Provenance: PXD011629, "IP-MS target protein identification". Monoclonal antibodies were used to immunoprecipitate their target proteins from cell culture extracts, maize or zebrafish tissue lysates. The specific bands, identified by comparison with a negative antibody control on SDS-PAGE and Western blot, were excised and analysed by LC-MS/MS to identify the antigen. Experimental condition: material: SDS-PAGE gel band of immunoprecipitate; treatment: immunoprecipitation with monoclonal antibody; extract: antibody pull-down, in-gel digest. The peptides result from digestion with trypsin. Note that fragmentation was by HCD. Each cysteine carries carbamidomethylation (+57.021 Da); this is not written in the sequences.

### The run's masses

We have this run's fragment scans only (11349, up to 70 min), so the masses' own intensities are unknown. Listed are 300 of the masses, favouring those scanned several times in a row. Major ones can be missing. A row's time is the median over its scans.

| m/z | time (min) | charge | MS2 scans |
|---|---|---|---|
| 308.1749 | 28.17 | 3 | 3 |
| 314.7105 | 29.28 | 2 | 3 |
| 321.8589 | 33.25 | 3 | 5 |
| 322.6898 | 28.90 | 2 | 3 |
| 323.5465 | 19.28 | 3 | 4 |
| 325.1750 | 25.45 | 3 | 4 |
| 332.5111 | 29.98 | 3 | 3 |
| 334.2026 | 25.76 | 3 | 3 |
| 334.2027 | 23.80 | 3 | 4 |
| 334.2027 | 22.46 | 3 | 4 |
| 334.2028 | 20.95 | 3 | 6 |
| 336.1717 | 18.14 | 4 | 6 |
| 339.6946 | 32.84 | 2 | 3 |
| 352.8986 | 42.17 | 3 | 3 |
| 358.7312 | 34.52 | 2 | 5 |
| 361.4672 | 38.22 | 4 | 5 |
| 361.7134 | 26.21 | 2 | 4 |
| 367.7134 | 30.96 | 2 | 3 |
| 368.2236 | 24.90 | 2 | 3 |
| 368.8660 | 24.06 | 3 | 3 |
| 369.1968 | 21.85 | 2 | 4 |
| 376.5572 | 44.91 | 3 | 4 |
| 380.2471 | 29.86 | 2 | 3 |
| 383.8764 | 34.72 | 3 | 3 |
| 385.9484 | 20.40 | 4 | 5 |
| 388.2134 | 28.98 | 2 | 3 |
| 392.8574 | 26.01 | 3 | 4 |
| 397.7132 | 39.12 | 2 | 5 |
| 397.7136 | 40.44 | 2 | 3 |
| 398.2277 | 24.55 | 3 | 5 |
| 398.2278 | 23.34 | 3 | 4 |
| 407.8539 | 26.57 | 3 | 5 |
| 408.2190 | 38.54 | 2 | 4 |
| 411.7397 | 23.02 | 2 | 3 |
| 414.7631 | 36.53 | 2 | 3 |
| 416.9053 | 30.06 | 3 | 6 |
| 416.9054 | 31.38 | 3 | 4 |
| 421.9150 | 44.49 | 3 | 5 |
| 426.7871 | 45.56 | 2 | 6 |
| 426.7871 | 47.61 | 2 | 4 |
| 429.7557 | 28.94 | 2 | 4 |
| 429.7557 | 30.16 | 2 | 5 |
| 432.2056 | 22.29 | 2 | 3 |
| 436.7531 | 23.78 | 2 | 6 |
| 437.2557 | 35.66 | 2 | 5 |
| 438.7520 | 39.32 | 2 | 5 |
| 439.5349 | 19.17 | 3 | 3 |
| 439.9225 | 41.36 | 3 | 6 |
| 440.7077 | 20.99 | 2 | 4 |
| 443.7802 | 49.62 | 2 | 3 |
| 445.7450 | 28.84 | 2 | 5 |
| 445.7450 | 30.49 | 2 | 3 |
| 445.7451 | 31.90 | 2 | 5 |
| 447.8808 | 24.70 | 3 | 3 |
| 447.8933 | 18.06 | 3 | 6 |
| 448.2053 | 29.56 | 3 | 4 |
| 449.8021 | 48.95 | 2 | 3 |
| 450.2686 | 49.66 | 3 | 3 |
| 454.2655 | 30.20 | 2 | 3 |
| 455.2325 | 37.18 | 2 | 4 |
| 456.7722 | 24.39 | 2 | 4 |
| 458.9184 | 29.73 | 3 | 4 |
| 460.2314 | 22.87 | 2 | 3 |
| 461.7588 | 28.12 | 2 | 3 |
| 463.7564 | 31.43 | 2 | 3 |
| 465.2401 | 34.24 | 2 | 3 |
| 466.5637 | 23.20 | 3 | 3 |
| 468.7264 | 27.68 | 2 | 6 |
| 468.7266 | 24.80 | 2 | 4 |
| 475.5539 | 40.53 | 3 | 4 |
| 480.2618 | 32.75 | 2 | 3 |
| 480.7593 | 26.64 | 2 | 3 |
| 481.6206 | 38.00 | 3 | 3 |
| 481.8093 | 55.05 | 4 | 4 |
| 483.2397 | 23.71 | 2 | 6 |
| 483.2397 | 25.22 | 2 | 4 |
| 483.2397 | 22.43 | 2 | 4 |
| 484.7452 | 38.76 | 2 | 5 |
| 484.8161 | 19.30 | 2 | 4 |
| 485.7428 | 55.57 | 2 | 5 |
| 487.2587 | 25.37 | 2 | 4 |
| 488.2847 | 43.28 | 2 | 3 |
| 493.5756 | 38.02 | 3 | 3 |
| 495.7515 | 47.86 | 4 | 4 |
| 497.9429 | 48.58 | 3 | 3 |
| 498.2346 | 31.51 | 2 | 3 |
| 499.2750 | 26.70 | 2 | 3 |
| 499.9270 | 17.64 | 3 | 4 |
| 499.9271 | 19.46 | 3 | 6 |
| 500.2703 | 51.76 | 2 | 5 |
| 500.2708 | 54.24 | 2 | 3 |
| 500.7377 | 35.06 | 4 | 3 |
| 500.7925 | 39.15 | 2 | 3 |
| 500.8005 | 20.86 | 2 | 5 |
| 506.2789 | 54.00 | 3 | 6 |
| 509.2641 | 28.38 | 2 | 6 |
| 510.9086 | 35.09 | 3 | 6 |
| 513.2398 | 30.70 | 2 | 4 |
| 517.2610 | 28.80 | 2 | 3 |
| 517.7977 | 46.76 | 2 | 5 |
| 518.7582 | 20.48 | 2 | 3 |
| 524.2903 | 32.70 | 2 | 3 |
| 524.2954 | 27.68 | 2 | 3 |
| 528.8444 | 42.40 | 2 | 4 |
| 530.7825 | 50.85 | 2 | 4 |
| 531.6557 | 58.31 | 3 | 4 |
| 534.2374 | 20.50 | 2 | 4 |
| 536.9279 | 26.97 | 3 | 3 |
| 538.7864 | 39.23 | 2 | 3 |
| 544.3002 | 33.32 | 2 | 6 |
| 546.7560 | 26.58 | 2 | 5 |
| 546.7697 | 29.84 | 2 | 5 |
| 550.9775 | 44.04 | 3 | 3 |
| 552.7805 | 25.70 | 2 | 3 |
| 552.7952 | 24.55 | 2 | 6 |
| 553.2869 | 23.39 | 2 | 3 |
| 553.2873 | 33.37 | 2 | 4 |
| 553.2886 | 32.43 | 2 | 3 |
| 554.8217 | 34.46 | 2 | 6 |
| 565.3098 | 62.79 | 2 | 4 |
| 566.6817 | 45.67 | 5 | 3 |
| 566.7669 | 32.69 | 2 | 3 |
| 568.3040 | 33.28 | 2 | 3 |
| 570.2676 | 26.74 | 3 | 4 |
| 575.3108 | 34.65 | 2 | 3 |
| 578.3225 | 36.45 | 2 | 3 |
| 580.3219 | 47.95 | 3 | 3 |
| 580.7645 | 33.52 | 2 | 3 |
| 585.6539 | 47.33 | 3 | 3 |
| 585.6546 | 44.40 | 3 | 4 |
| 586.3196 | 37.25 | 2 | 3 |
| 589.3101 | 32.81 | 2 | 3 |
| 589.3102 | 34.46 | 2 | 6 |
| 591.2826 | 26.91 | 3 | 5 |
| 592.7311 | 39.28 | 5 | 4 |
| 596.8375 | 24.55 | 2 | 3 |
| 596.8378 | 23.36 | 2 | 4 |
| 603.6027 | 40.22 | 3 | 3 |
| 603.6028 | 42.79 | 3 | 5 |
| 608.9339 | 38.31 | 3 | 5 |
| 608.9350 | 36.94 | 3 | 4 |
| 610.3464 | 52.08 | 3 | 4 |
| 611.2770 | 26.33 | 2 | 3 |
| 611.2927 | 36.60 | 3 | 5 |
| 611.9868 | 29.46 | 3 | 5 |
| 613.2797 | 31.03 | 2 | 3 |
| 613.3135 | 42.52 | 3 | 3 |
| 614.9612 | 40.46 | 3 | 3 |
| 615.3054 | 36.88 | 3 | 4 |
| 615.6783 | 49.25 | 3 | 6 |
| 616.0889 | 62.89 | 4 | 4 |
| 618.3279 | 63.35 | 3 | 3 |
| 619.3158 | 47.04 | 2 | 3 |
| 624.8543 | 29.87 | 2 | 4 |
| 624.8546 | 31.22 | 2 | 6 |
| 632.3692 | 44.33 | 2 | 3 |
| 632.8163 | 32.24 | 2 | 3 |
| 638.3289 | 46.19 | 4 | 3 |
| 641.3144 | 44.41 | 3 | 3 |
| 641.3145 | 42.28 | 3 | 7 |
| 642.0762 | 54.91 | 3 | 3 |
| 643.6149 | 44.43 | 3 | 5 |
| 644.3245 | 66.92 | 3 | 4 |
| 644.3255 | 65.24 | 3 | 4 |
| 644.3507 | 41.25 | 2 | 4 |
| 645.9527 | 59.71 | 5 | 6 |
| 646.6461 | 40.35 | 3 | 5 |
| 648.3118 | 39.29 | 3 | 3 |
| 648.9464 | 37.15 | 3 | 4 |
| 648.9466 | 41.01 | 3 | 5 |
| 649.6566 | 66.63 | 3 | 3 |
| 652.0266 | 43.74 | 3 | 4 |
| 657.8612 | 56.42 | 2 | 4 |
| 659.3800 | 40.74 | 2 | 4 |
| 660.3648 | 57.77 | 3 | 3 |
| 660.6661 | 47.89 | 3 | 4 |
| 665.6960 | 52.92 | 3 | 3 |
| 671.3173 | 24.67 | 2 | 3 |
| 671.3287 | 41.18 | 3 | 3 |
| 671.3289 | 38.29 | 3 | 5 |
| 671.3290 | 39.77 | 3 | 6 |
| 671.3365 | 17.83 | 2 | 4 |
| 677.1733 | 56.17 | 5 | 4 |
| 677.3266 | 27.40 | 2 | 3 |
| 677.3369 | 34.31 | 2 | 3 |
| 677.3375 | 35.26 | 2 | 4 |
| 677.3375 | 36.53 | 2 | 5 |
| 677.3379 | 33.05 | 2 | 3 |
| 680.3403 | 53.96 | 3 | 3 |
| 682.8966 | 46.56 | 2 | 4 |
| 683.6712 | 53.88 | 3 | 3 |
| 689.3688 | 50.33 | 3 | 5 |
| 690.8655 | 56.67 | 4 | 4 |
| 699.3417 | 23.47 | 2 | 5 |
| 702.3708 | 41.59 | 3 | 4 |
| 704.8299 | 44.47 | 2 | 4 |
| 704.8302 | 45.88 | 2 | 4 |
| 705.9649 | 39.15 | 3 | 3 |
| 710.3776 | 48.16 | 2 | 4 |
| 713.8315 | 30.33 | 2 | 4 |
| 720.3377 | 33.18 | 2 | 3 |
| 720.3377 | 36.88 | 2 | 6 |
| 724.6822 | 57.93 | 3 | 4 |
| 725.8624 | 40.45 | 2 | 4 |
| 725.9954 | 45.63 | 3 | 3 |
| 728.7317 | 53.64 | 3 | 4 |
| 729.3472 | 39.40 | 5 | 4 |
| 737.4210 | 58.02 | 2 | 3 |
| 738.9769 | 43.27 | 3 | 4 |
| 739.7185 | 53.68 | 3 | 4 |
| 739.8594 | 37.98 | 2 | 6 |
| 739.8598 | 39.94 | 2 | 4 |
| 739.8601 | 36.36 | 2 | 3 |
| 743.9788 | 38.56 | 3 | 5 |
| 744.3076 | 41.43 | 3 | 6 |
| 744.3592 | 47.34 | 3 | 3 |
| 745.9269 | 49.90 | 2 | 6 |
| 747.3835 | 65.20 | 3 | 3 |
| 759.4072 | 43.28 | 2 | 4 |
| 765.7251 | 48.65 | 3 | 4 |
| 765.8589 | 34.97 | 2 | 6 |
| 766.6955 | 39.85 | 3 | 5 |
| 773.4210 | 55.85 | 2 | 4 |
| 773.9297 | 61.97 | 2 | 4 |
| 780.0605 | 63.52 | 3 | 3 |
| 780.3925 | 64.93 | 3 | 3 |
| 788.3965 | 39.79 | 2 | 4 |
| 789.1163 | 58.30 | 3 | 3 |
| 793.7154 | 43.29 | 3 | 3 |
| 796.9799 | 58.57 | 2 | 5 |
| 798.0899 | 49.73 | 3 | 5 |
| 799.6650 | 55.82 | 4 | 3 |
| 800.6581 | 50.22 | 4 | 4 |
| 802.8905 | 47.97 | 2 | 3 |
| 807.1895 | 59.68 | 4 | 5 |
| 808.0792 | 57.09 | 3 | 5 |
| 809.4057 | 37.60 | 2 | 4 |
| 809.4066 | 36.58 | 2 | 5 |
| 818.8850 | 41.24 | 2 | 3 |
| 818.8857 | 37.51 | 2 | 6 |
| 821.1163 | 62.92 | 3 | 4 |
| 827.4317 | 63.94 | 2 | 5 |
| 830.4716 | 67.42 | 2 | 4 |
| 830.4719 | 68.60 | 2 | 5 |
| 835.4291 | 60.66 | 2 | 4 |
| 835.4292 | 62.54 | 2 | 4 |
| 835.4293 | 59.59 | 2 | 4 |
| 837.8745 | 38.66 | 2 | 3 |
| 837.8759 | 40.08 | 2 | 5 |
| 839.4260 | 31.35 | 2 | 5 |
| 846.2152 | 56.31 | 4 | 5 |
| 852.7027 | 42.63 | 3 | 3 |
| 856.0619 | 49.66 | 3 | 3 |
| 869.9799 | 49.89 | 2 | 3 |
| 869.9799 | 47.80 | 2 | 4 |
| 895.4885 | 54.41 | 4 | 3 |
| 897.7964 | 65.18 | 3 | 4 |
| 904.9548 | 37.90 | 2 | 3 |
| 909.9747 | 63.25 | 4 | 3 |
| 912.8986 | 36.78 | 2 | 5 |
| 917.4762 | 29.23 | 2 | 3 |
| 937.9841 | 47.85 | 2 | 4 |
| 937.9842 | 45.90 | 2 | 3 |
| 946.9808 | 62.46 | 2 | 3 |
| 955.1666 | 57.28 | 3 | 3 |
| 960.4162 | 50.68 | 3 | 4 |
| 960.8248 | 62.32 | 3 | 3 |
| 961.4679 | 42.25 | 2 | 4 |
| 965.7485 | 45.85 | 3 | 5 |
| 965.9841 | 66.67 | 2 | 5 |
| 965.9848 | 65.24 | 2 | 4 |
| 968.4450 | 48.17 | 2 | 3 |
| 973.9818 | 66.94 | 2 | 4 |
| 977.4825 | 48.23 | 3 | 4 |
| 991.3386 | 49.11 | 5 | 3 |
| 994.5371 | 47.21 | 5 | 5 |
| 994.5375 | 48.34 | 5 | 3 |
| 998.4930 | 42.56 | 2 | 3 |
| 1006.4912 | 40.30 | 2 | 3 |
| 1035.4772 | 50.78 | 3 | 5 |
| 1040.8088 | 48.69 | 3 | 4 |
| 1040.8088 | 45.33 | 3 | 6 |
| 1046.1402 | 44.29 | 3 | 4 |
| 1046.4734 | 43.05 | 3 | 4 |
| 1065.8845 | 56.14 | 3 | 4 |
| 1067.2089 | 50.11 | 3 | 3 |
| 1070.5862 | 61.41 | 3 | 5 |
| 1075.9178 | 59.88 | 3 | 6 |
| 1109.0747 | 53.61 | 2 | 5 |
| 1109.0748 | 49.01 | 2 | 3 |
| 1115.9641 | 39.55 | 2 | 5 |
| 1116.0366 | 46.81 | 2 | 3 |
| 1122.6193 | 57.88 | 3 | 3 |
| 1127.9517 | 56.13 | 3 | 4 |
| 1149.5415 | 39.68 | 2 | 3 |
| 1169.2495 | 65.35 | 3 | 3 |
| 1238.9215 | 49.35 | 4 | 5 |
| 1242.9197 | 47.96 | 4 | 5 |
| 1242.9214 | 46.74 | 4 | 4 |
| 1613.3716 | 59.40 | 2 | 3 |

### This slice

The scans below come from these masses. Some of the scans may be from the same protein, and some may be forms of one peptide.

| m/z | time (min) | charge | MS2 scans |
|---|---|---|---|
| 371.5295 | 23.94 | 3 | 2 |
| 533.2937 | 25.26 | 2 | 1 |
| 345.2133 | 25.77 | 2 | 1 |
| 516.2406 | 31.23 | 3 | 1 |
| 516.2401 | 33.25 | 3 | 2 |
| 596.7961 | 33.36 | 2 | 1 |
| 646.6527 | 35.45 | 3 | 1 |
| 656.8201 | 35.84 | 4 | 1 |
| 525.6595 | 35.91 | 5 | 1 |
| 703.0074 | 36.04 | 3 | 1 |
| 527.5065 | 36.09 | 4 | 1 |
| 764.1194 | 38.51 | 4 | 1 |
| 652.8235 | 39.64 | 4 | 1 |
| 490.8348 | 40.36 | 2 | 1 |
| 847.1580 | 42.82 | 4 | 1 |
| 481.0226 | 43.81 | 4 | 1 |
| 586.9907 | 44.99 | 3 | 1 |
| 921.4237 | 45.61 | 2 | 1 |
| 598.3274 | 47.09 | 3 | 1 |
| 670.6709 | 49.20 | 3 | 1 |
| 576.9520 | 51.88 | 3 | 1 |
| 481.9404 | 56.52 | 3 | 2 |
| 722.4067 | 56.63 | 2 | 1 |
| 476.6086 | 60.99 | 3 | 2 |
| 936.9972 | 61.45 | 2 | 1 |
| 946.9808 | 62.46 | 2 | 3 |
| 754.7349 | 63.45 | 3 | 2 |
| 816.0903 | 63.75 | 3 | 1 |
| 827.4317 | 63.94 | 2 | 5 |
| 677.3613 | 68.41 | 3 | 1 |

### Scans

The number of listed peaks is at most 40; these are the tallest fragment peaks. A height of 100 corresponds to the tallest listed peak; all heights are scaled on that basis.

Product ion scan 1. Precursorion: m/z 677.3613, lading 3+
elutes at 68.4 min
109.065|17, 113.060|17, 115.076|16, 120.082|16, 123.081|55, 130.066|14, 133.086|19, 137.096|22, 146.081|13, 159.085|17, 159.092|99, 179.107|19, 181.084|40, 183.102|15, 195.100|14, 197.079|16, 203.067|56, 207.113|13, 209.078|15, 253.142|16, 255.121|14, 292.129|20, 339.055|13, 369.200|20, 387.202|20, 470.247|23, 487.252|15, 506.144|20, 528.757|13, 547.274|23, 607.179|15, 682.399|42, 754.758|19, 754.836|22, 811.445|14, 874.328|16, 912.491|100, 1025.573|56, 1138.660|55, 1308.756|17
Ranked matches:
1. SDVWSFGILLTEIVTHGR (prob. 99%)
Protein: Tyrosine-protein kinase Lck (LCK, P06239, Homo sapiens)
Annotation:
ion	m/z
y8	912.491
W immonium	159.092
y9	1025.573
b2	203.067
y10	1138.660
y6	682.399
y4	470.247
y3	369.200
int(SFG)	292.129
y12	1308.756
F immonium	120.082
y7	811.445

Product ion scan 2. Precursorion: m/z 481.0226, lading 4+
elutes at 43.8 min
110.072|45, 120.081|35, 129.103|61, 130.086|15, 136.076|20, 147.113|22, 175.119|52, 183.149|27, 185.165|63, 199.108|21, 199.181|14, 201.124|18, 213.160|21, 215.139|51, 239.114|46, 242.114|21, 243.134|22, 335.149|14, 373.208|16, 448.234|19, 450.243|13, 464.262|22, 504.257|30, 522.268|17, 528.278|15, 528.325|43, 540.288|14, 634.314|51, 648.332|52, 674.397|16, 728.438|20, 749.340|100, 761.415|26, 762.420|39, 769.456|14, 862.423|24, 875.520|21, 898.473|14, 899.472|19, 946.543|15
Ranked matches:
1. THPSVVPGSIAFSLPQRK (prob. 90%)
Protein: Vesicle-fusing ATPase (NSF, P46459, Homo sapiens)
Annotation:
ion	m/z
y1-H2O	129.103
b2	239.114
H immonium	110.072
y4	528.325
F immonium	120.081
b5-H2O	504.257
y1	147.113
int(PGS)	242.114
y6	728.438
b5	522.268
y1-NH3	130.086
y8	946.543

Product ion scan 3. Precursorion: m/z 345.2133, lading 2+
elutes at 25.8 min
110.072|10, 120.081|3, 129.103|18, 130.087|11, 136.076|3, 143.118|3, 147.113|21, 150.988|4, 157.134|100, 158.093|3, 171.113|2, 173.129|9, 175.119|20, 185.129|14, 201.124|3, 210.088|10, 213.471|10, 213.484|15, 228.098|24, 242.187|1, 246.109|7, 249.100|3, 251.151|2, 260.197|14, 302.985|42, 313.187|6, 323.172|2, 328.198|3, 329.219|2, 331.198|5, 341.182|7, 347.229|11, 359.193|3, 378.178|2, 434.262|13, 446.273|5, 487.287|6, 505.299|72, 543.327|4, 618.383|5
Ranked matches:
1. AIASSLK (prob. 99%)
Protein: ATP synthase peripheral stalk subunit d, mitochondrial (ATP5PD, O75947, Homo sapiens)
Annotation:
ion	m/z
a2	157.134
y5	505.299
int(ASS-H2O)	228.098
y1	147.113
y1-H2O	129.103
b2	185.129
y2	260.197
y4	434.262
y3	347.229
y1-NH3	130.087
int(SL-CO)	173.129
int(ASS)	246.109
y5-H2O	487.287
y6	618.383
int(IASS)	359.193
int(SL)	201.124
y3-H2O	329.219
y2-H2O	242.187

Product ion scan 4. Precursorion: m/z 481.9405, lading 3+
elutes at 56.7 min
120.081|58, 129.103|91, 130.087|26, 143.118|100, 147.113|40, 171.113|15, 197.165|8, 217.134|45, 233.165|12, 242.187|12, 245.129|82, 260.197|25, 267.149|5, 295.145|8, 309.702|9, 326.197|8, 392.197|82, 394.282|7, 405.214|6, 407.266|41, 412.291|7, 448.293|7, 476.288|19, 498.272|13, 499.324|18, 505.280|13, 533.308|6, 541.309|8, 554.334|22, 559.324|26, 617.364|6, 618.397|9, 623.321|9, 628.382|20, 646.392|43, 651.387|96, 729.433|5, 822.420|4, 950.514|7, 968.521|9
Ranked matches:
1. GIKLSFM(ox)PFFLK (prob. 99%)
Protein: Lipoamide acyltransferase component of branched-chain alpha-keto acid dehydrogenase complex, mitochondrial (DBT, P11182, Homo sapiens)
Annotation:
ion	m/z
a2	143.118
y5	651.387
y1-H2O	129.103
int(PFF)	392.197
int(PF)	245.129
F immonium	120.081
int(PF-CO)	217.134
b6	646.392
y3	407.266
y1	147.113
y1-NH3	130.087
y2	260.197
y4	554.334
b6-H2O	628.382
int(KLSF)	476.288
b5	499.324
b2	171.113
int(PFFL)	505.280
y2-H2O	242.187
y8-CH4SO	968.521
a6	618.397
y5 2+	326.197
int(FF)	295.145
b4-H2O	394.282
b4	412.291
b7-CH4SO	729.433
int(FF-CO)	267.149

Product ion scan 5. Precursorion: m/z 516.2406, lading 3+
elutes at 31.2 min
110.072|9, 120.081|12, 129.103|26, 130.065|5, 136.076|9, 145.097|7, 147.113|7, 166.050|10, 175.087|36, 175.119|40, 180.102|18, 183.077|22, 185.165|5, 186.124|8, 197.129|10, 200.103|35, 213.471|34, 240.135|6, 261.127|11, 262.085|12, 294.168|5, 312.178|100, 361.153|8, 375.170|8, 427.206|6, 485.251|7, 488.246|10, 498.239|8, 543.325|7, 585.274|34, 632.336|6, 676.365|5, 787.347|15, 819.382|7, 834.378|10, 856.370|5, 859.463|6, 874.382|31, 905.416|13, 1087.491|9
Ranked matches:
1. AQIM(ox)NVSW(ox)SADHR (prob. 90%)
Protein: Lipoamide acyltransferase component of branched-chain alpha-keto acid dehydrogenase complex, mitochondrial (DBT, P11182, Homo sapiens)
Annotation:
ion	m/z
y2	312.178
y1	175.119
b2	200.103
y5	585.274
y7	874.382
b2-NH3	183.077
y6	787.347
int(M(ox)N)	262.085
int(IM(ox))	261.127
H immonium	110.072
y9	1087.491
y4	498.239
int(M(ox)NV)	361.153
int(IM(ox)N)	375.170
y3	427.206
y2-H2O	294.168
y7-H2O	856.370

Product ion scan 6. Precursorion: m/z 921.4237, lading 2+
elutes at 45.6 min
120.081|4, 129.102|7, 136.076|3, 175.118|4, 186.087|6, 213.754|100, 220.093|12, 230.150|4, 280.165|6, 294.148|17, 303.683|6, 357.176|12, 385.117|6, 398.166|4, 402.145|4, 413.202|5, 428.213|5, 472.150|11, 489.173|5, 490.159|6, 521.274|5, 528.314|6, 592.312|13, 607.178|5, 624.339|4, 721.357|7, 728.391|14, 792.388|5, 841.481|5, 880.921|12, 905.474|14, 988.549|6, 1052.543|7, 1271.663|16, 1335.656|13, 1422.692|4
Ranked matches:
1. QGSM(ox)SPDAFLAEANLM(ox)K (prob. 99%)
Protein: Tyrosine-protein kinase Lck (LCK, P06239, Homo sapiens)
Annotation:
ion	m/z
y2	294.148
y12-CH4SO	1271.663
y8	905.474
y7-CH4SO	728.391
y5	592.312
y12	1335.656
y6	721.357
y9	1052.543
y1-H2O	129.102
b5-NH3	490.159
b2	186.087
y9-CH4SO	988.549
y5-CH4SO	528.314
y8-CH4SO	841.481
y7	792.388
y4	521.274
int(EANL)	428.213
b5-H2O	489.173
y2-CH4SO	230.150
y13	1422.692
b4-H2O	402.145
F immonium	120.081

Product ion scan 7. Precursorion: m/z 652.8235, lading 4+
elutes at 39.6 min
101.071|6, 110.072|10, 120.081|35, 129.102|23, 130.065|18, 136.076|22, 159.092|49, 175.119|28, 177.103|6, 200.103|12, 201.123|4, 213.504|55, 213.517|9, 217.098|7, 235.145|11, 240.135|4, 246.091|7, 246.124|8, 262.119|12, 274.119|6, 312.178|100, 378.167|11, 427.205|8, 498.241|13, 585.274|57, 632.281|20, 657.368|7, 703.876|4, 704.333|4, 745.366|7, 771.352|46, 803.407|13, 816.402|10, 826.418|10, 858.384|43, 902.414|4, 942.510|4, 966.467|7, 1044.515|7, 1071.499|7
Against scan 5, the neutral mass is about 1061.56 Da heavier. The peaks in common include scan 5's y1, y2, y3, y4 and y5.
Ranked matches:
1. FNQKGEVYKAQIMNVSWSADHR (prob. 99%)
Protein: Lipoamide acyltransferase component of branched-chain alpha-keto acid dehydrogenase complex, mitochondrial (DBT, P11182, Homo sapiens)
Annotation:
ion	m/z
y2	312.178
y5	585.274
W immonium	159.092
y6	771.352
y7	858.384
F immonium	120.081
y1	175.119
Y immonium	136.076
b7	803.407
y4	498.241
b2	262.119
int(AQ)	200.103
H immonium	110.072
b14 2+	826.418
int(SW-CO)	246.124
y3	427.205
y9	1071.499
b8	966.467
int(MN)	246.091
int(SW)	274.119
Q immonium	101.071
b12 2+	703.876
b6	704.333

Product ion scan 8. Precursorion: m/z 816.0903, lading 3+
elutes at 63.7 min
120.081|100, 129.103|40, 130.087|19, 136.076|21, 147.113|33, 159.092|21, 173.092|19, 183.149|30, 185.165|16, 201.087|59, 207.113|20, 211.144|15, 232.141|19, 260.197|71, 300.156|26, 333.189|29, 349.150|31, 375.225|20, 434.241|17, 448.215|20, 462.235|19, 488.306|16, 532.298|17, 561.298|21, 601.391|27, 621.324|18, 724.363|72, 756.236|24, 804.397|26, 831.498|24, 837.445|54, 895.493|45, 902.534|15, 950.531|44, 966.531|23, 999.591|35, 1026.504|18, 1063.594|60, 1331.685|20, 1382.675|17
Ranked matches:
1. FSNLWKSYLENPAFM(ox)LLDLK with an M+1 precursor (prob. 99%)
Protein: Lipoamide acyltransferase component of branched-chain alpha-keto acid dehydrogenase complex, mitochondrial (DBT, P11182, Homo sapiens)
Annotation:
ion	m/z
F immonium	120.081
y2	260.197
y9	1063.594
y7	895.493
y1-H2O	129.103
y9-CH4SO	999.591
y1	147.113
b3	349.150
y5	601.391
y7-CH4SO	831.498
y8	966.531
W immonium	159.092
Y immonium	136.076
b9-H2O 2+	561.298
y3	375.225
a2	207.113
b4	462.235
y1-NH3	130.087
b8	1026.504
a4	434.241
b11	1382.675
y9 2+	532.298
y4	488.306
y8-CH4SO	902.534

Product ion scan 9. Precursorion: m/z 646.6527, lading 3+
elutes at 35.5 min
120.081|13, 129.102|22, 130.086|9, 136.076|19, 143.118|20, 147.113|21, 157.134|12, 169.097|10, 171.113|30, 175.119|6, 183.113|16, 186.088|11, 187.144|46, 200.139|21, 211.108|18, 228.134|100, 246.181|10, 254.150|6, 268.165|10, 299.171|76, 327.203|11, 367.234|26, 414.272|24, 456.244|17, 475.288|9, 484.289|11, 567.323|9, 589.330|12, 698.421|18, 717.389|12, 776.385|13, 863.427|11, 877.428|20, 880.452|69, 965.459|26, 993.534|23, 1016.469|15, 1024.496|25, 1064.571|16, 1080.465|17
Ranked matches:
1. KGQAVTLMM(ox)DATNM(ox)PAVK (prob. 55%)
2. KGQAVTLM(ox)MDATNM(ox)PAVK (prob. 30%)
3. KGQAVTLM(ox)M(ox)DATNMPAVK (prob. 5%)
Protein: Squalene synthase (FDFT1, P37268, Homo sapiens)
Annotation for the leading candidate:
ion	m/z
y4	414.272
y1-H2O	129.102
y1	147.113
b7	698.421
b5	484.289
b2-NH3	169.097
y2	246.181
y1-NH3	130.086
b6-H2O	567.323

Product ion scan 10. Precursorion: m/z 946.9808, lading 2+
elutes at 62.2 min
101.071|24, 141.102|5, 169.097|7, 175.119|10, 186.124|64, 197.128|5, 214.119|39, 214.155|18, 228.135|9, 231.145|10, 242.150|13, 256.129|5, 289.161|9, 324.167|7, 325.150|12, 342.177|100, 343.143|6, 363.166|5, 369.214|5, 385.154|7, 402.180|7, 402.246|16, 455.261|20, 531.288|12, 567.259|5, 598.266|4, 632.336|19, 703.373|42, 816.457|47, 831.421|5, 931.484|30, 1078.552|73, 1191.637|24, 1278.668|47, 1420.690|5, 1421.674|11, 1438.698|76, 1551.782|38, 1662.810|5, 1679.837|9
Ranked matches:
1. NVQICSIFDIATELNR (prob. 99%)
Protein: Lipoamide acyltransferase component of branched-chain alpha-keto acid dehydrogenase complex, mitochondrial (DBT, P11182, Homo sapiens)
Annotation:
ion	m/z
b3	342.177
y12	1438.698
y9	1078.552
a2	186.124
y11	1278.668
y7	816.457
y6	703.373
b2	214.119
y13	1551.782
y8	931.484
y10	1191.637
Q immonium	101.071
b4	455.261
y5	632.336
int(QI-CO)	214.155
y3	402.246
int(QI)	242.150
b3-NH3	325.150
y4	531.288
y12-NH3	1421.674
y1	175.119
y2	289.161
int(VQ)	228.135
y14	1679.837
b3-H2O	324.167
int(QIC)	402.180
y14-NH3	1662.810
y14-H2O 2+	831.421
y12-H2O	1420.690
b5-NH3	598.266

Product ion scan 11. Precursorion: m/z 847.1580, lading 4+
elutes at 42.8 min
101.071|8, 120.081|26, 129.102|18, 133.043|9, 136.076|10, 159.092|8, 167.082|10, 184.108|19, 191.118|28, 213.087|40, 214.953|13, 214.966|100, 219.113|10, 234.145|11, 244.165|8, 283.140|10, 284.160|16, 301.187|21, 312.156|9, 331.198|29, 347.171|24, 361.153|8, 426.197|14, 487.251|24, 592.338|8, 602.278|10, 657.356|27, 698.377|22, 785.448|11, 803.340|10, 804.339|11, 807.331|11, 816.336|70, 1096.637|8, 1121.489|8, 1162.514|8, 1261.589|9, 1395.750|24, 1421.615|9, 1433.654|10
Ranked matches:
1. AFQYVETHGEVCPANWTPDSPTIKPSPAASK (prob. 90%)
Protein: Thioredoxin-dependent peroxide reductase, mitochondrial (PRDX3, P30048, Homo sapiens)
Annotation:
ion	m/z
a2	191.118
y7	657.356
F immonium	120.081
y14	1395.750
b3	347.171
y14 2+	698.377
y1-H2O	129.102
y2	234.145
y8	785.448
Y immonium	136.076
b2	219.113
int(PAN)	283.140
b12	1421.615
C(cam) immonium	133.043
b11	1261.589
y12 2+	592.338
W immonium	159.092
Q immonium	101.071
y11	1096.637
b10	1162.514

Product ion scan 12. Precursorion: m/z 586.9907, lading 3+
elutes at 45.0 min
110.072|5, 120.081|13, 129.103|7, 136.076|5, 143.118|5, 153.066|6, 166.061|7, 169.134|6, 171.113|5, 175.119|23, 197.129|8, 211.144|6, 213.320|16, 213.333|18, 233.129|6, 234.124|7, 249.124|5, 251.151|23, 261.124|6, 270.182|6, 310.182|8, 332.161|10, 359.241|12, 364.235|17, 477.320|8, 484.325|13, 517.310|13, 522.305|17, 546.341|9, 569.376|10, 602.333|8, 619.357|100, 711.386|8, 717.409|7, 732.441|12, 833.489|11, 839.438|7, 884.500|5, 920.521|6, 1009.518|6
Ranked matches: unknown

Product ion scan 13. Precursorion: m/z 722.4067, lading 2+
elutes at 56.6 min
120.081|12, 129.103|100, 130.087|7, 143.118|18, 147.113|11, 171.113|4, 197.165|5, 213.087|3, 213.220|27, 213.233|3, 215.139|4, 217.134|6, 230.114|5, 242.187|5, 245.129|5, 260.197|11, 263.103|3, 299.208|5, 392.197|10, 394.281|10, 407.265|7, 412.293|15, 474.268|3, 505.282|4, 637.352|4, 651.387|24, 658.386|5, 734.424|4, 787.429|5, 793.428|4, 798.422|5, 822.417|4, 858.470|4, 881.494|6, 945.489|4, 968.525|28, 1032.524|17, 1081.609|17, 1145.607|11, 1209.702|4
Same neutral mass as scan 4, in a different charge state and at about the same time. The peaks in common include scan 4's b2, b4, y1, y2, y3 and y5.
Ranked matches:
1. GIKLSFM(ox)PFFLK (prob. 99%)
Protein: Lipoamide acyltransferase component of branched-chain alpha-keto acid dehydrogenase complex, mitochondrial (DBT, P11182, Homo sapiens)
Annotation:
ion	m/z
y1-H2O	129.103
y8-CH4SO	968.525
y5	651.387
a2	143.118
y9-CH4SO	1081.609
y8	1032.524
b4	412.293
F immonium	120.081
y9	1145.607
y1	147.113
y2	260.197
int(PFF)	392.197
b4-H2O	394.281
y3	407.265
y1-NH3	130.087
y7-CH4SO	881.494
b3	299.208
y2-H2O	242.187
y6	798.422
int(PFFL)	505.282
y6-CH4SO	734.424
b7	793.428
y10 2+	637.352
y7	945.489
y10-CH4SO	1209.702
b2	171.113

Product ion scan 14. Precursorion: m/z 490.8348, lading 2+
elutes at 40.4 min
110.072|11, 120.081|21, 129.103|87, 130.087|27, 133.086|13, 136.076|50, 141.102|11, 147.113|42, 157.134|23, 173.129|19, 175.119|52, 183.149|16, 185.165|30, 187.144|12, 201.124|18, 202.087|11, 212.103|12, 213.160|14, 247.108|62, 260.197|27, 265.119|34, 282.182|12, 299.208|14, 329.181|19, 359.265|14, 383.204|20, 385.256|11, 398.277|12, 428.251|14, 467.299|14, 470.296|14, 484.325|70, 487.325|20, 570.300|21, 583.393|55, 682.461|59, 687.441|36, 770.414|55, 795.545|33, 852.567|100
Ranked matches:
1. KGLVVPVIR (prob. 99%)
Protein: Dihydrolipoyllysine-residue succinyltransferase component of 2-oxoglutarate dehydrogenase complex, mitochondrial (dlst, Q7ZVL3, Danio rerio)
Annotation:
ion	m/z
y8	852.567
y4	484.325
y6	682.461
y5	583.393
y1	175.119
y7	795.545
y4-NH3	467.299
b3	299.208
b4	398.277
b3-NH3	282.182

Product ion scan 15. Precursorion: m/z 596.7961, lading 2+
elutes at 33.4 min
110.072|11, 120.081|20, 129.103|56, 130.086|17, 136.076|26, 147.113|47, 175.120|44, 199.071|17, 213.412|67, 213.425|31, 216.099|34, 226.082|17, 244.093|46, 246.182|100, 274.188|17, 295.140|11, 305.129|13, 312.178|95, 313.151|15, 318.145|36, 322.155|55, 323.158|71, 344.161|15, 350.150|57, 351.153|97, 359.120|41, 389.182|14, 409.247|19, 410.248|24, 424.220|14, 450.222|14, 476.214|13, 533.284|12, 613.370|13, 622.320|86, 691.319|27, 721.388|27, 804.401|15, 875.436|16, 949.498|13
Ranked matches:
1. NEDIVPTNYK (prob. 99%)
Protein: Peroxisomal membrane protein PMP34 (SLC25A17, O43808, Homo sapiens)
Annotation:
ion	m/z
y5	622.320
y1-H2O	129.103
y1	147.113
b2	244.093
b3	359.120
a2	216.099
y6	721.388
Y immonium	136.076
y1-NH3	130.086
b2-H2O	226.082
int(PTN)	313.151
y3	424.220
y8	949.498
int(PTNY)	476.214
int(PTN-H2O)	295.140

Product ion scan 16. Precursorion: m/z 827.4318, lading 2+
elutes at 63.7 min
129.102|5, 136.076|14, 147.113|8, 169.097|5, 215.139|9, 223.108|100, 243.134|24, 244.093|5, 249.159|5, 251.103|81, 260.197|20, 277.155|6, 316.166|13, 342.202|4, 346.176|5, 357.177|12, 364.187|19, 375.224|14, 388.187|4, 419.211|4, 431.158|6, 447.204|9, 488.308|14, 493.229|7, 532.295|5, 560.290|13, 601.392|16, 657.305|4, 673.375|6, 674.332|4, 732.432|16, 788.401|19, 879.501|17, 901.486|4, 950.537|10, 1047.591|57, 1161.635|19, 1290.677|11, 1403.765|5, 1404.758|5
Ranked matches:
1. SYLENPAFMLLDLK (prob. 99%)
Protein: Lipoamide acyltransferase component of branched-chain alpha-keto acid dehydrogenase complex, mitochondrial (DBT, P11182, Homo sapiens)
Annotation:
ion	m/z
a2	223.108
b2	251.103
y9	1047.591
int(LE)	243.134
y2	260.197
b3	364.187
y10	1161.635
y7	879.501
y5	601.392
y6	732.432
Y immonium	136.076
y4	488.308
y3	375.224
int(PAFML)	560.290
int(PAF)	316.166
int(LEN)	357.177
y11	1290.677
y8	950.537
int(PAFM)	447.204
int(LE-CO)	215.139
y1	147.113
b4	493.229
int(PAFMLL)	673.375
int(YL)	277.155
int(EN)	244.093
int(PA)	169.097
y12 isotope	1404.758
y12	1403.765
int(YL-CO)	249.159
b3-H2O	346.176
y1-H2O	129.102
int(LLD)	342.202

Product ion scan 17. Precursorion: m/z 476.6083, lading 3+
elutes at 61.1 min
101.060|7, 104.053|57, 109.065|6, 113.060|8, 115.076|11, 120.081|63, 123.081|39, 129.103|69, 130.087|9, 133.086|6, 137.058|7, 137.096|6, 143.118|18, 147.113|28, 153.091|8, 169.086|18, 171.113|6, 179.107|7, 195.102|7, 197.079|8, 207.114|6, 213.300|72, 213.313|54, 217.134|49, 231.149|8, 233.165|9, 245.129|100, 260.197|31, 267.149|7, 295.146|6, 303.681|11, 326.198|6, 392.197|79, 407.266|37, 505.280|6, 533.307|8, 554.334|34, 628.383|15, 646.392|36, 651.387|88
Relative to scan 13, this peptide measures about 16.00 Da lighter. The peaks in common include that scan's b2, y1, y2, y3 and y5.
Ranked matches:
1. GIKLSFMPFFLK (prob. 99%)
Protein: Lipoamide acyltransferase component of branched-chain alpha-keto acid dehydrogenase complex, mitochondrial (DBT, P11182, Homo sapiens)
Annotation:
ion	m/z
int(PF)	245.129
y5	651.387
int(PFF)	392.197
y1-H2O	129.103
F immonium	120.081
M immonium	104.053
int(PF-CO)	217.134
y3	407.266
b6	646.392
y4	554.334
y2	260.197
y1	147.113
a2	143.118
b6-H2O	628.383
y1-NH3	130.087
int(FF-CO)	267.149
b2	171.113
int(FF)	295.146
y5 2+	326.198
int(PFFL)	505.280

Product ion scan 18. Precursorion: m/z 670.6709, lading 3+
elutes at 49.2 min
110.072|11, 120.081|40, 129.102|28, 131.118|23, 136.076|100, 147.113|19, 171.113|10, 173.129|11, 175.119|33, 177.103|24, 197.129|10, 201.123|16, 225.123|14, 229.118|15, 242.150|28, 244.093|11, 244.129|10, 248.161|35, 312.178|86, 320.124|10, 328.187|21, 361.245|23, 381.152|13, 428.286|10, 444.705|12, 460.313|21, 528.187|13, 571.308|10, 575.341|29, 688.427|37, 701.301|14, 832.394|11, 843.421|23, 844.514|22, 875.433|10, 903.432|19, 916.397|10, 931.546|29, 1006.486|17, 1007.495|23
Ranked matches:
1. LQDQHM(ox)FYSGVIDVITK (prob. 99%)
Protein: Solute carrier family 25 member 32 (SLC25A32, Q9H2D1, Homo sapiens)
Annotation:
ion	m/z
Y immonium	136.076
F immonium	120.081
y6	688.427
y2	248.161
y9	931.546
y5	575.341
b2	242.150
y1-H2O	129.102
y3	361.245
y8	844.514
y4	460.313
int(VID)	328.187
y1	147.113
int(ID-CO)	201.123
int(ID)	229.118
b2-NH3	225.123
int(DQHM(ox))	528.187
int(DQH)	381.152
H immonium	110.072
int(QD)	244.093
int(SGV)	244.129
b7	916.397

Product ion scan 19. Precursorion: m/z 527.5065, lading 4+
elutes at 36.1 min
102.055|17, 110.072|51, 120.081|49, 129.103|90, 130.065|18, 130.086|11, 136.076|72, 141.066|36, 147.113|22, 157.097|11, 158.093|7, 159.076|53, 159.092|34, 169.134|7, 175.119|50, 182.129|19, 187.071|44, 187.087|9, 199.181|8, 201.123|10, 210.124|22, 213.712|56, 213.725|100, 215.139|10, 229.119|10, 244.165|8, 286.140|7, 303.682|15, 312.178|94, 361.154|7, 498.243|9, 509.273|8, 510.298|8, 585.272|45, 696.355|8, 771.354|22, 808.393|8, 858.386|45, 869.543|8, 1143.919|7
Relative to scan 5, the neutral mass is about 560.30 Da heavier. The peaks in common include that scan's y1, y2, y4 and y5.
Ranked matches:
1. GEVYKAQIM(ox)NVSWSADHR (prob. 90%)
Protein: Lipoamide acyltransferase component of branched-chain alpha-keto acid dehydrogenase complex, mitochondrial (DBT, P11182, Homo sapiens)
Annotation:
ion	m/z
y2	312.178
Y immonium	136.076
a2	159.076
H immonium	110.072
y1	175.119
y7	858.386
y5	585.272
b2	187.071
W immonium	159.092
y6	771.354
E immonium	102.055
int(EV-CO)	201.123
int(EV)	229.119
y4	498.243
y1-NH3	158.093
int(M(ox)NV)	361.154
b3	286.140

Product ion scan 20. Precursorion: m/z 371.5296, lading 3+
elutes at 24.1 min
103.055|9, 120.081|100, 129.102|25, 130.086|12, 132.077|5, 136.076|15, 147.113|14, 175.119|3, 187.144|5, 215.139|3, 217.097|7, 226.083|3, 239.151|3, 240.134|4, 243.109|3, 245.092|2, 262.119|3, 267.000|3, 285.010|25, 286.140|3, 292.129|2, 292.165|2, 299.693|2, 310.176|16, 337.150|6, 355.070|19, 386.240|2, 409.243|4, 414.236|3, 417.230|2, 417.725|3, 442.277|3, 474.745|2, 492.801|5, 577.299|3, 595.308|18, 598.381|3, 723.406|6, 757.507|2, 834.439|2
Ranked matches:
1. FNQKGEVYK (prob. 99%)
Protein: Lipoamide acyltransferase component of branched-chain alpha-keto acid dehydrogenase complex, mitochondrial (DBT, P11182, Homo sapiens)
Annotation:
ion	m/z
F immonium	120.081
y1-H2O	129.102
y5	595.308
y2	310.176
Y immonium	136.076
y1	147.113
y1-NH3	130.086
y6	723.406
y3	409.243
int(GEV)	286.140
y7-NH3 2+	417.725
int(KGEV)	414.236
int(NQ)	243.109
b2	262.119
y5-H2O	577.299
b2-NH3	245.092
y8-NH3 2+	474.745
y7-H2O 2+	417.230
y2-H2O	292.165
y7-NH3	834.439

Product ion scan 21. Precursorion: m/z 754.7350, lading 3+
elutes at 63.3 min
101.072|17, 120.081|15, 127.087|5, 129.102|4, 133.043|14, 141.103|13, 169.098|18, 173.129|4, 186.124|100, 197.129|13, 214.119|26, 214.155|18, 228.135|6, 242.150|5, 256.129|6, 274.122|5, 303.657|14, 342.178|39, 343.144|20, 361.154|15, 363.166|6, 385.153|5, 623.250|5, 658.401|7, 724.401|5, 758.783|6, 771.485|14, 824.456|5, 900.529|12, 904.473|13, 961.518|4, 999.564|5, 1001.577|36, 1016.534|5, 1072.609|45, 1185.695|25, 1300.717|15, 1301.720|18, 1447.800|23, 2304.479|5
Compared with scan 10, this peptide measures about 369.24 Da heavier. Recurring here: scan 10's b2 and b3. Moved by the same mass: that scan's y2 to 658.401 (y5 here), y3 to 771.485 (y6 here), y4 to 900.529 (y7 here), y5 to 1001.577 (y8 here), y6 to 1072.609 (y9 here).
Ranked matches:
1. NVQICSIFDIATELNRLQK (prob. 99%)
Protein: Lipoamide acyltransferase component of branched-chain alpha-keto acid dehydrogenase complex, mitochondrial (DBT, P11182, Homo sapiens)
Annotation:
ion	m/z
a2	186.124
y9	1072.609
b3	342.178
y8	1001.577
b2	214.119
y10	1185.695
y12	1447.800
int(ICS-H2O)	343.144
y11 isotope	1301.720
int(QI-CO)	214.155
Q immonium	101.072
int(ICS)	361.154
F immonium	120.081
y11	1300.717
y6	771.485
C(cam) immonium	133.043
y15 2+	904.473
y7	900.529
y5	658.401
int(VQ)	228.135
y17-NH3 2+	1016.534
int(QI)	242.150
int(IC)	274.122
y14 2+	824.456
y12 2+	724.401
y1-H2O	129.102

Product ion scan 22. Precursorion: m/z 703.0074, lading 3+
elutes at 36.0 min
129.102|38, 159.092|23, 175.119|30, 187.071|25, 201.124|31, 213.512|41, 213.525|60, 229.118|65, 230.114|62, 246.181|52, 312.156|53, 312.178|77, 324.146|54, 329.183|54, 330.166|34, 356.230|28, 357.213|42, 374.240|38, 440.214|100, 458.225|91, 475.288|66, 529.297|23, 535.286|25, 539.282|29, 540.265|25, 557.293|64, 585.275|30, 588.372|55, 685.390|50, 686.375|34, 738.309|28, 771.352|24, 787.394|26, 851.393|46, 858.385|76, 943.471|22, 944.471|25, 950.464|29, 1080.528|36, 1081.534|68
The same neutral mass as scan 19, in a different charge state and at about the same time. Shared peaks include that scan's b2, y1, y2, y5, y6 and y7.
Ranked matches:
1. GEVYKAQIM(ox)NVSWSADHR (prob. 90%)
Protein: Lipoamide acyltransferase component of branched-chain alpha-keto acid dehydrogenase complex, mitochondrial (DBT, P11182, Homo sapiens)
Annotation:
ion	m/z
y2	312.178
y7	858.385
y5	585.275
y1	175.119
b2	187.071
y6	771.352
W immonium	159.092

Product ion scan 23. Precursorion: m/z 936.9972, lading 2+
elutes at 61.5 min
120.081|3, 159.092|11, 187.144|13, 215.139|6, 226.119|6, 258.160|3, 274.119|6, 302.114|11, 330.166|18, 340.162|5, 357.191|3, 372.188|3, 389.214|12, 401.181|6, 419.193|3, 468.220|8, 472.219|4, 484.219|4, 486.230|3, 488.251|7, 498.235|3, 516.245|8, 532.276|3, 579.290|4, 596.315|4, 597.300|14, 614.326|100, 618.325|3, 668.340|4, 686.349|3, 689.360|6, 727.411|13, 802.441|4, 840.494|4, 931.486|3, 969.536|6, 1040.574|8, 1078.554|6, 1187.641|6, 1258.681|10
Ranked matches:
1. TIDWVAFAEIIPQNQK (prob. 99%)
Protein: ATP synthase peripheral stalk subunit d, mitochondrial (ATP5PD, O75947, Homo sapiens)
Annotation:
ion	m/z
y5	614.326
b3	330.166
b5-H2O	597.300
y6	727.411
a2	187.144
y3	389.214
int(DW)	302.114
W immonium	159.092
y11	1258.681
b4	516.245
y9	1040.574
int(PQNQ)	468.220
a4	488.251
y10	1187.641
b2	215.139
int(PQ)	226.119
y8	969.536
int(DWV)	401.181
int(DW-CO)	274.119
int(PQN)	340.162
b6-H2O	668.340
int(DWVA)	472.219
y7	840.494
F immonium	120.081
b6	686.349
int(AFAE)	419.193
int(WVA)	357.191
b4-H2O	498.235
y3-NH3	372.188
Looks chimeric with: SAAPGSLGYQWLSDGSGVFEIAEASGVR/3 at m/z 937.79, with y6 618.325, y7 689.360, y8 802.441, y9 931.486, y10 1078.554

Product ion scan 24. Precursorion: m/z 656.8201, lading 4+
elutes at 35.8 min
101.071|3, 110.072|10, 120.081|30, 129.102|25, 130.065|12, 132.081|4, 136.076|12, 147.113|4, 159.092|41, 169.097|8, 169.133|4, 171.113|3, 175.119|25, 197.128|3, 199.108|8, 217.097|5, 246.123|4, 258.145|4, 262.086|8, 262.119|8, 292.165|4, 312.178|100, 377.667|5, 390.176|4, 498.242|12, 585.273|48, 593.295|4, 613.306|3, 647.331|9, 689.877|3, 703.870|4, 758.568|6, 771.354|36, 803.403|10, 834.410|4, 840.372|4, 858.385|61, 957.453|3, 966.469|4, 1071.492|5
Relative to scan 7, the neutral mass is about 15.99 Da heavier. Recurring here: scan 7's b12 2+, y1, y2, y4, y5, y6, y7 and y9. Moved by the same mass, divided by the ion's charge: that scan's b14 2+ to 834.410.
Ranked matches:
1. FNQKGEVYKAQIM(ox)NVSWSADHR (prob. 99%)
Protein: Lipoamide acyltransferase component of branched-chain alpha-keto acid dehydrogenase complex, mitochondrial (DBT, P11182, Homo sapiens)
Annotation:
ion	m/z
y2	312.178
y7	858.385
y5	585.273
W immonium	159.092
y6	771.354
F immonium	120.081
y1	175.119
y4	498.242
Y immonium	136.076
H immonium	110.072
b7	803.403
b11 2+	647.331
b2	262.119
int(M(ox)N)	262.086
y9	1071.492
y6-NH3 2+	377.667
b8	966.469
b14 2+	834.410
y7-H2O	840.372
int(YK)	292.165
b12 2+	703.870
b3	390.176
Q immonium	101.071
y8	957.453

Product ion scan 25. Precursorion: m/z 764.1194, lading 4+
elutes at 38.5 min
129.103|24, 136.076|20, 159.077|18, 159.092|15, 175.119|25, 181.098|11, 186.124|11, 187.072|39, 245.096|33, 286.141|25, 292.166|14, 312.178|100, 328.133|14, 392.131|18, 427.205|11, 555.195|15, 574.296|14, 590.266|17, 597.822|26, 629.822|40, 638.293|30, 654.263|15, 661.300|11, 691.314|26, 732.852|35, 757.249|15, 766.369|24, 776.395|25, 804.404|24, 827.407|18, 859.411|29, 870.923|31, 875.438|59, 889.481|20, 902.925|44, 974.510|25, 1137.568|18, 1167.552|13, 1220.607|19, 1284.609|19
Compared with scan 19, this peptide measures about 946.45 Da heavier. Shared peaks include that scan's b2, b3 and y1.
Ranked matches:
1. GEVYKAQIM(ox)NVSWSADHRVIDGATM(ox)SR (prob. 90%)
Protein: Lipoamide acyltransferase component of branched-chain alpha-keto acid dehydrogenase complex, mitochondrial (DBT, P11182, Homo sapiens)
Annotation:
ion	m/z
y16 2+	902.925
y11 2+	629.822
b2	187.072
y16-CH4SO 2+	870.923
y6	638.293
y15 2+	859.411
y11-CH4SO 2+	597.822
y1	175.119
b7	776.395
b3	286.141
y14 2+	766.369
Y immonium	136.076
b8	889.481
y15-CH4SO 2+	827.407
a2	159.077
W immonium	159.092
y6-CH4SO	574.296

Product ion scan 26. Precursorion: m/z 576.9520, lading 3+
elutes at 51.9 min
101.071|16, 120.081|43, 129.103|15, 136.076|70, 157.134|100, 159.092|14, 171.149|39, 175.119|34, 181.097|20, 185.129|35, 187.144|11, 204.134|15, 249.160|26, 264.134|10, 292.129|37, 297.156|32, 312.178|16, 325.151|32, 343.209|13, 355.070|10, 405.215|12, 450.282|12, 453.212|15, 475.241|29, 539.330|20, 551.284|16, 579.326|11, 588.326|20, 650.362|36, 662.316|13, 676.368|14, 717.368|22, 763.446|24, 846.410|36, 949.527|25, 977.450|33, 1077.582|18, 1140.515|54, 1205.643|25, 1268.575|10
Ranked matches:
1. AIIYQYMEEIYHR (prob. 99%)
Protein: Squalene synthase (FDFT1, P37268, Homo sapiens)
Annotation:
ion	m/z
a2	157.134
Y immonium	136.076
y8	1140.515
int(YQ)	292.129
y6	846.410
b2	185.129
y1	175.119
y7	977.450
y3	475.241
y5	717.368
y4	588.326
y2	312.178
Q immonium	101.071
int(IYQ)	405.215
y9	1268.575
int(YQ-CO)	264.134

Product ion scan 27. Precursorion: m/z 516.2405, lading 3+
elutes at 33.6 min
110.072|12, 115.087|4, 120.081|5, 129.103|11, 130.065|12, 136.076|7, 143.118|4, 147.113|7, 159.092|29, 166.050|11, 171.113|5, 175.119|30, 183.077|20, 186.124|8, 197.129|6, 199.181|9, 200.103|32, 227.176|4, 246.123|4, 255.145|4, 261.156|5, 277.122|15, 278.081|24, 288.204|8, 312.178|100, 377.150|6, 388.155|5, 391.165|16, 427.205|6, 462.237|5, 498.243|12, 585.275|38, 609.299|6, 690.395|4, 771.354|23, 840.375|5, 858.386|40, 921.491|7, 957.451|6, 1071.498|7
The same precursor as scan 5, but 2 min later. A modification may sit on another residue here, which would move the fragments between the two sites. Recurring here: that scan's b2, y1, y2, y3, y4 and y5.
Ranked matches:
1. AQIM(diox)NVSWSADHR (prob. 90%)
Protein: Lipoamide acyltransferase component of branched-chain alpha-keto acid dehydrogenase complex, mitochondrial (DBT, P11182, Homo sapiens)
Annotation:
ion	m/z
y2	312.178
y7	858.386
y5	585.275
b2	200.103
y1	175.119
W immonium	159.092
int(M(diox)N)	278.081
y6	771.354
b2-NH3	183.077
int(IM(diox)N)	391.165
int(IM(diox))	277.122
y4	498.243
H immonium	110.072
y9	1071.498
int(M(diox)NV)	377.150
y3	427.205
y8	957.451
y7-H2O	840.375

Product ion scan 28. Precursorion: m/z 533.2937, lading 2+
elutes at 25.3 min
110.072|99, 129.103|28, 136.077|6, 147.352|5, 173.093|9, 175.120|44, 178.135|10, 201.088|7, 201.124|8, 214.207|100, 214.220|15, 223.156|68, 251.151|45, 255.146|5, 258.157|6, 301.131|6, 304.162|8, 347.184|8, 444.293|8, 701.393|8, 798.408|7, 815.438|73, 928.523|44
Ranked matches:
1. HLNQEVAVR (prob. 99%)
Protein: Cytochrome c oxidase assembly protein COX18, mitochondrial (COX18, Q8N8Q8, Homo sapiens)
Annotation:
ion	m/z
H immonium	110.072
y7	815.438
a2	223.156
b2	251.151
y8	928.523
y1	175.120
y6	701.393
b3-H2O	347.184
y4	444.293
y7-NH3	798.408

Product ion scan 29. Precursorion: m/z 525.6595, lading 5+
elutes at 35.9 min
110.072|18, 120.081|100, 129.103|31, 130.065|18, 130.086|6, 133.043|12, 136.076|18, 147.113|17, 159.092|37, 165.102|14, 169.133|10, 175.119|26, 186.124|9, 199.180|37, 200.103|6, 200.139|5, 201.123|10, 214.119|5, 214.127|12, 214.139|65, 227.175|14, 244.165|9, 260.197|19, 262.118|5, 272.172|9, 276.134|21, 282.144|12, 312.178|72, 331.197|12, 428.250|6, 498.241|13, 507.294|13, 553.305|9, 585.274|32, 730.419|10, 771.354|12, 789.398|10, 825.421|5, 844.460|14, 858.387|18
Same neutral mass as scan 24, in a different charge state and at about the same time. Recurring here: that scan's b2, y1, y2, y4, y5, y6 and y7.
Ranked matches:
1. FNQKGEVYKAQIM(ox)NVSWSADHR (prob. 90%)
Protein: Lipoamide acyltransferase component of branched-chain alpha-keto acid dehydrogenase complex, mitochondrial (DBT, P11182, Homo sapiens)
Annotation:
ion	m/z
F immonium	120.081
y2	312.178
W immonium	159.092
y5	585.274
y1	175.119
Y immonium	136.076
H immonium	110.072
y7	858.387
y4	498.241
y6	771.354
int(KG)	186.124
int(AQ)	200.103
b2	262.118
int(KA)	200.139
int(NV)	214.119

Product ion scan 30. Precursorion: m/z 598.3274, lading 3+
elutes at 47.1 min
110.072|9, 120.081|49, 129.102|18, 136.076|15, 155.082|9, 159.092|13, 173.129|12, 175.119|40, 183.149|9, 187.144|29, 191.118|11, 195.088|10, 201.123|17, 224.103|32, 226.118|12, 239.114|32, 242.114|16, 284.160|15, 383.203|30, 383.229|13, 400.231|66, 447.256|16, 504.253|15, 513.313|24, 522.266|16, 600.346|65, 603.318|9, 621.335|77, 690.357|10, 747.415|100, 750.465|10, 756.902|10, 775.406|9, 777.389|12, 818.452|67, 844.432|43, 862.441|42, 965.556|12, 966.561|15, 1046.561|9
Against scan 2, the neutral mass is about 128.10 Da lighter. Recurring here: scan 2's b2 and b5. Moved by the same mass: that scan's y4 to 400.231 (y3 here), y6 to 600.346 (y5 here), y8 to 818.452 (y7 here).
Ranked matches:
1. THPSVVPGSIAFSLPQR (prob. 99%)
Protein: Vesicle-fusing ATPase (NSF, P46459, Homo sapiens)
Annotation:
ion	m/z
y6	747.415
b6	621.335
y7	818.452
y3	400.231
y5	600.346
F immonium	120.081
b9-H2O	844.432
b9	862.441
y1	175.119
b2	239.114
int(PGS-H2O)	224.103
y3-NH3	383.203
y4	513.313
int(SI)	201.123
b5	522.266
int(PGS)	242.114
b5-H2O	504.253
int(PSV)	284.160
int(PSVV)	383.229
int(PQ)	226.118
int(SI-CO)	173.129
int(PG)	155.082
b11	1046.561
b8	775.406
H immonium	110.072

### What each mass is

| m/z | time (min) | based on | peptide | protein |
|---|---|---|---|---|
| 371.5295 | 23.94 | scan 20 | FNQKGEVYK | DBT |
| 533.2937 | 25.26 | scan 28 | HLNQEVAVR | COX18 |
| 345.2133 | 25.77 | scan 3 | AIASSLK | ATP5PD |
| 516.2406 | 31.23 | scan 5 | AQIM(ox)NVSW(ox)SADHR | DBT |
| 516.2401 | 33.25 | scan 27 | AQIM(diox)NVSWSADHR | DBT |
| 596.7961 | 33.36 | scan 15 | NEDIVPTNYK | SLC25A17 |
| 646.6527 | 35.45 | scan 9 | KGQAVTLMM(ox)DATNM(ox)PAVK (site uncertain) | FDFT1 |
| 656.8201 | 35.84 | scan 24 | FNQKGEVYKAQIM(ox)NVSWSADHR | DBT |
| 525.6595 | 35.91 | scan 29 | FNQKGEVYKAQIM(ox)NVSWSADHR | DBT |
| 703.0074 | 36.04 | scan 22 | GEVYKAQIM(ox)NVSWSADHR | DBT |
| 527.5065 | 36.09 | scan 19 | GEVYKAQIM(ox)NVSWSADHR | DBT |
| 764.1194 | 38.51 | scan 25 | GEVYKAQIM(ox)NVSWSADHRVIDGATM(ox)SR | DBT |
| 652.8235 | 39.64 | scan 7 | FNQKGEVYKAQIMNVSWSADHR | DBT |
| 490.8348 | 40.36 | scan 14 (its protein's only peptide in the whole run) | KGLVVPVIR | dlst (rests on one peptide) |
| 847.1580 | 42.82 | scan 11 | AFQYVETHGEVCPANWTPDSPTIKPSPAASK | PRDX3 |
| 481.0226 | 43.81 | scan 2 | THPSVVPGSIAFSLPQRK | NSF |
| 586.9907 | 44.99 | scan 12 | not assigned | - |
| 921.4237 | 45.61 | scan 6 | QGSM(ox)SPDAFLAEANLM(ox)K | LCK |
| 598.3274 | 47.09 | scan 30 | THPSVVPGSIAFSLPQR | NSF |
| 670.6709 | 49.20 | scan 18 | LQDQHM(ox)FYSGVIDVITK | SLC25A32 |
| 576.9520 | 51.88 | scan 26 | AIIYQYMEEIYHR | FDFT1 |
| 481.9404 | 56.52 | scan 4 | GIKLSFM(ox)PFFLK | DBT |
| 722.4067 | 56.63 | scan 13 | GIKLSFM(ox)PFFLK | DBT |
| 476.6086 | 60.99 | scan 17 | GIKLSFMPFFLK | DBT |
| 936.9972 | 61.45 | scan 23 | TIDWVAFAEIIPQNQK | ATP5PD |
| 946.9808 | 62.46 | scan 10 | NVQICSIFDIATELNR | DBT |
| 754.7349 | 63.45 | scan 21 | NVQICSIFDIATELNRLQK | DBT |
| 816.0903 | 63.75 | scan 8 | FSNLWKSYLENPAFM(ox)LLDLK with an M+1 precursor | DBT |
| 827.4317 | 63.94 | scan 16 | SYLENPAFMLLDLK | DBT |
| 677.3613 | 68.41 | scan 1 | SDVWSFGILLTEIVTHGR | LCK |

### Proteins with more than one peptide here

- Scans 1 and 6: 2 peptides of Tyrosine-protein kinase Lck (LCK, P06239, Homo sapiens). These scans cover residues 277-293 and 421-438 of its 509 residues.
- Scans 2 and 30: 2 peptides of Vesicle-fusing ATPase (NSF, P46459, Homo sapiens). These scans cover residues 51-68 of its 744 residues.
- Scans 3 and 23: 2 peptides of ATP synthase peripheral stalk subunit d, mitochondrial (ATP5PD, O75947, Homo sapiens). These scans cover residues 10-32 of its 161 residues.
- Scans 4, 5, 7, 8, 10, 13, 16, 17, 19, 20, 21, 22, 24, 25, 27 and 29: 10 peptides of Lipoamide acyltransferase component of branched-chain alpha-keto acid dehydrogenase complex, mitochondrial (DBT, P11182, Homo sapiens). These scans cover residues 302-313, 361-379 and 432-482 of its 482 residues.
- Scans 9 and 26: 2 peptides of Squalene synthase (FDFT1, P37268, Homo sapiens). These scans cover residues 318-348 of its 417 residues.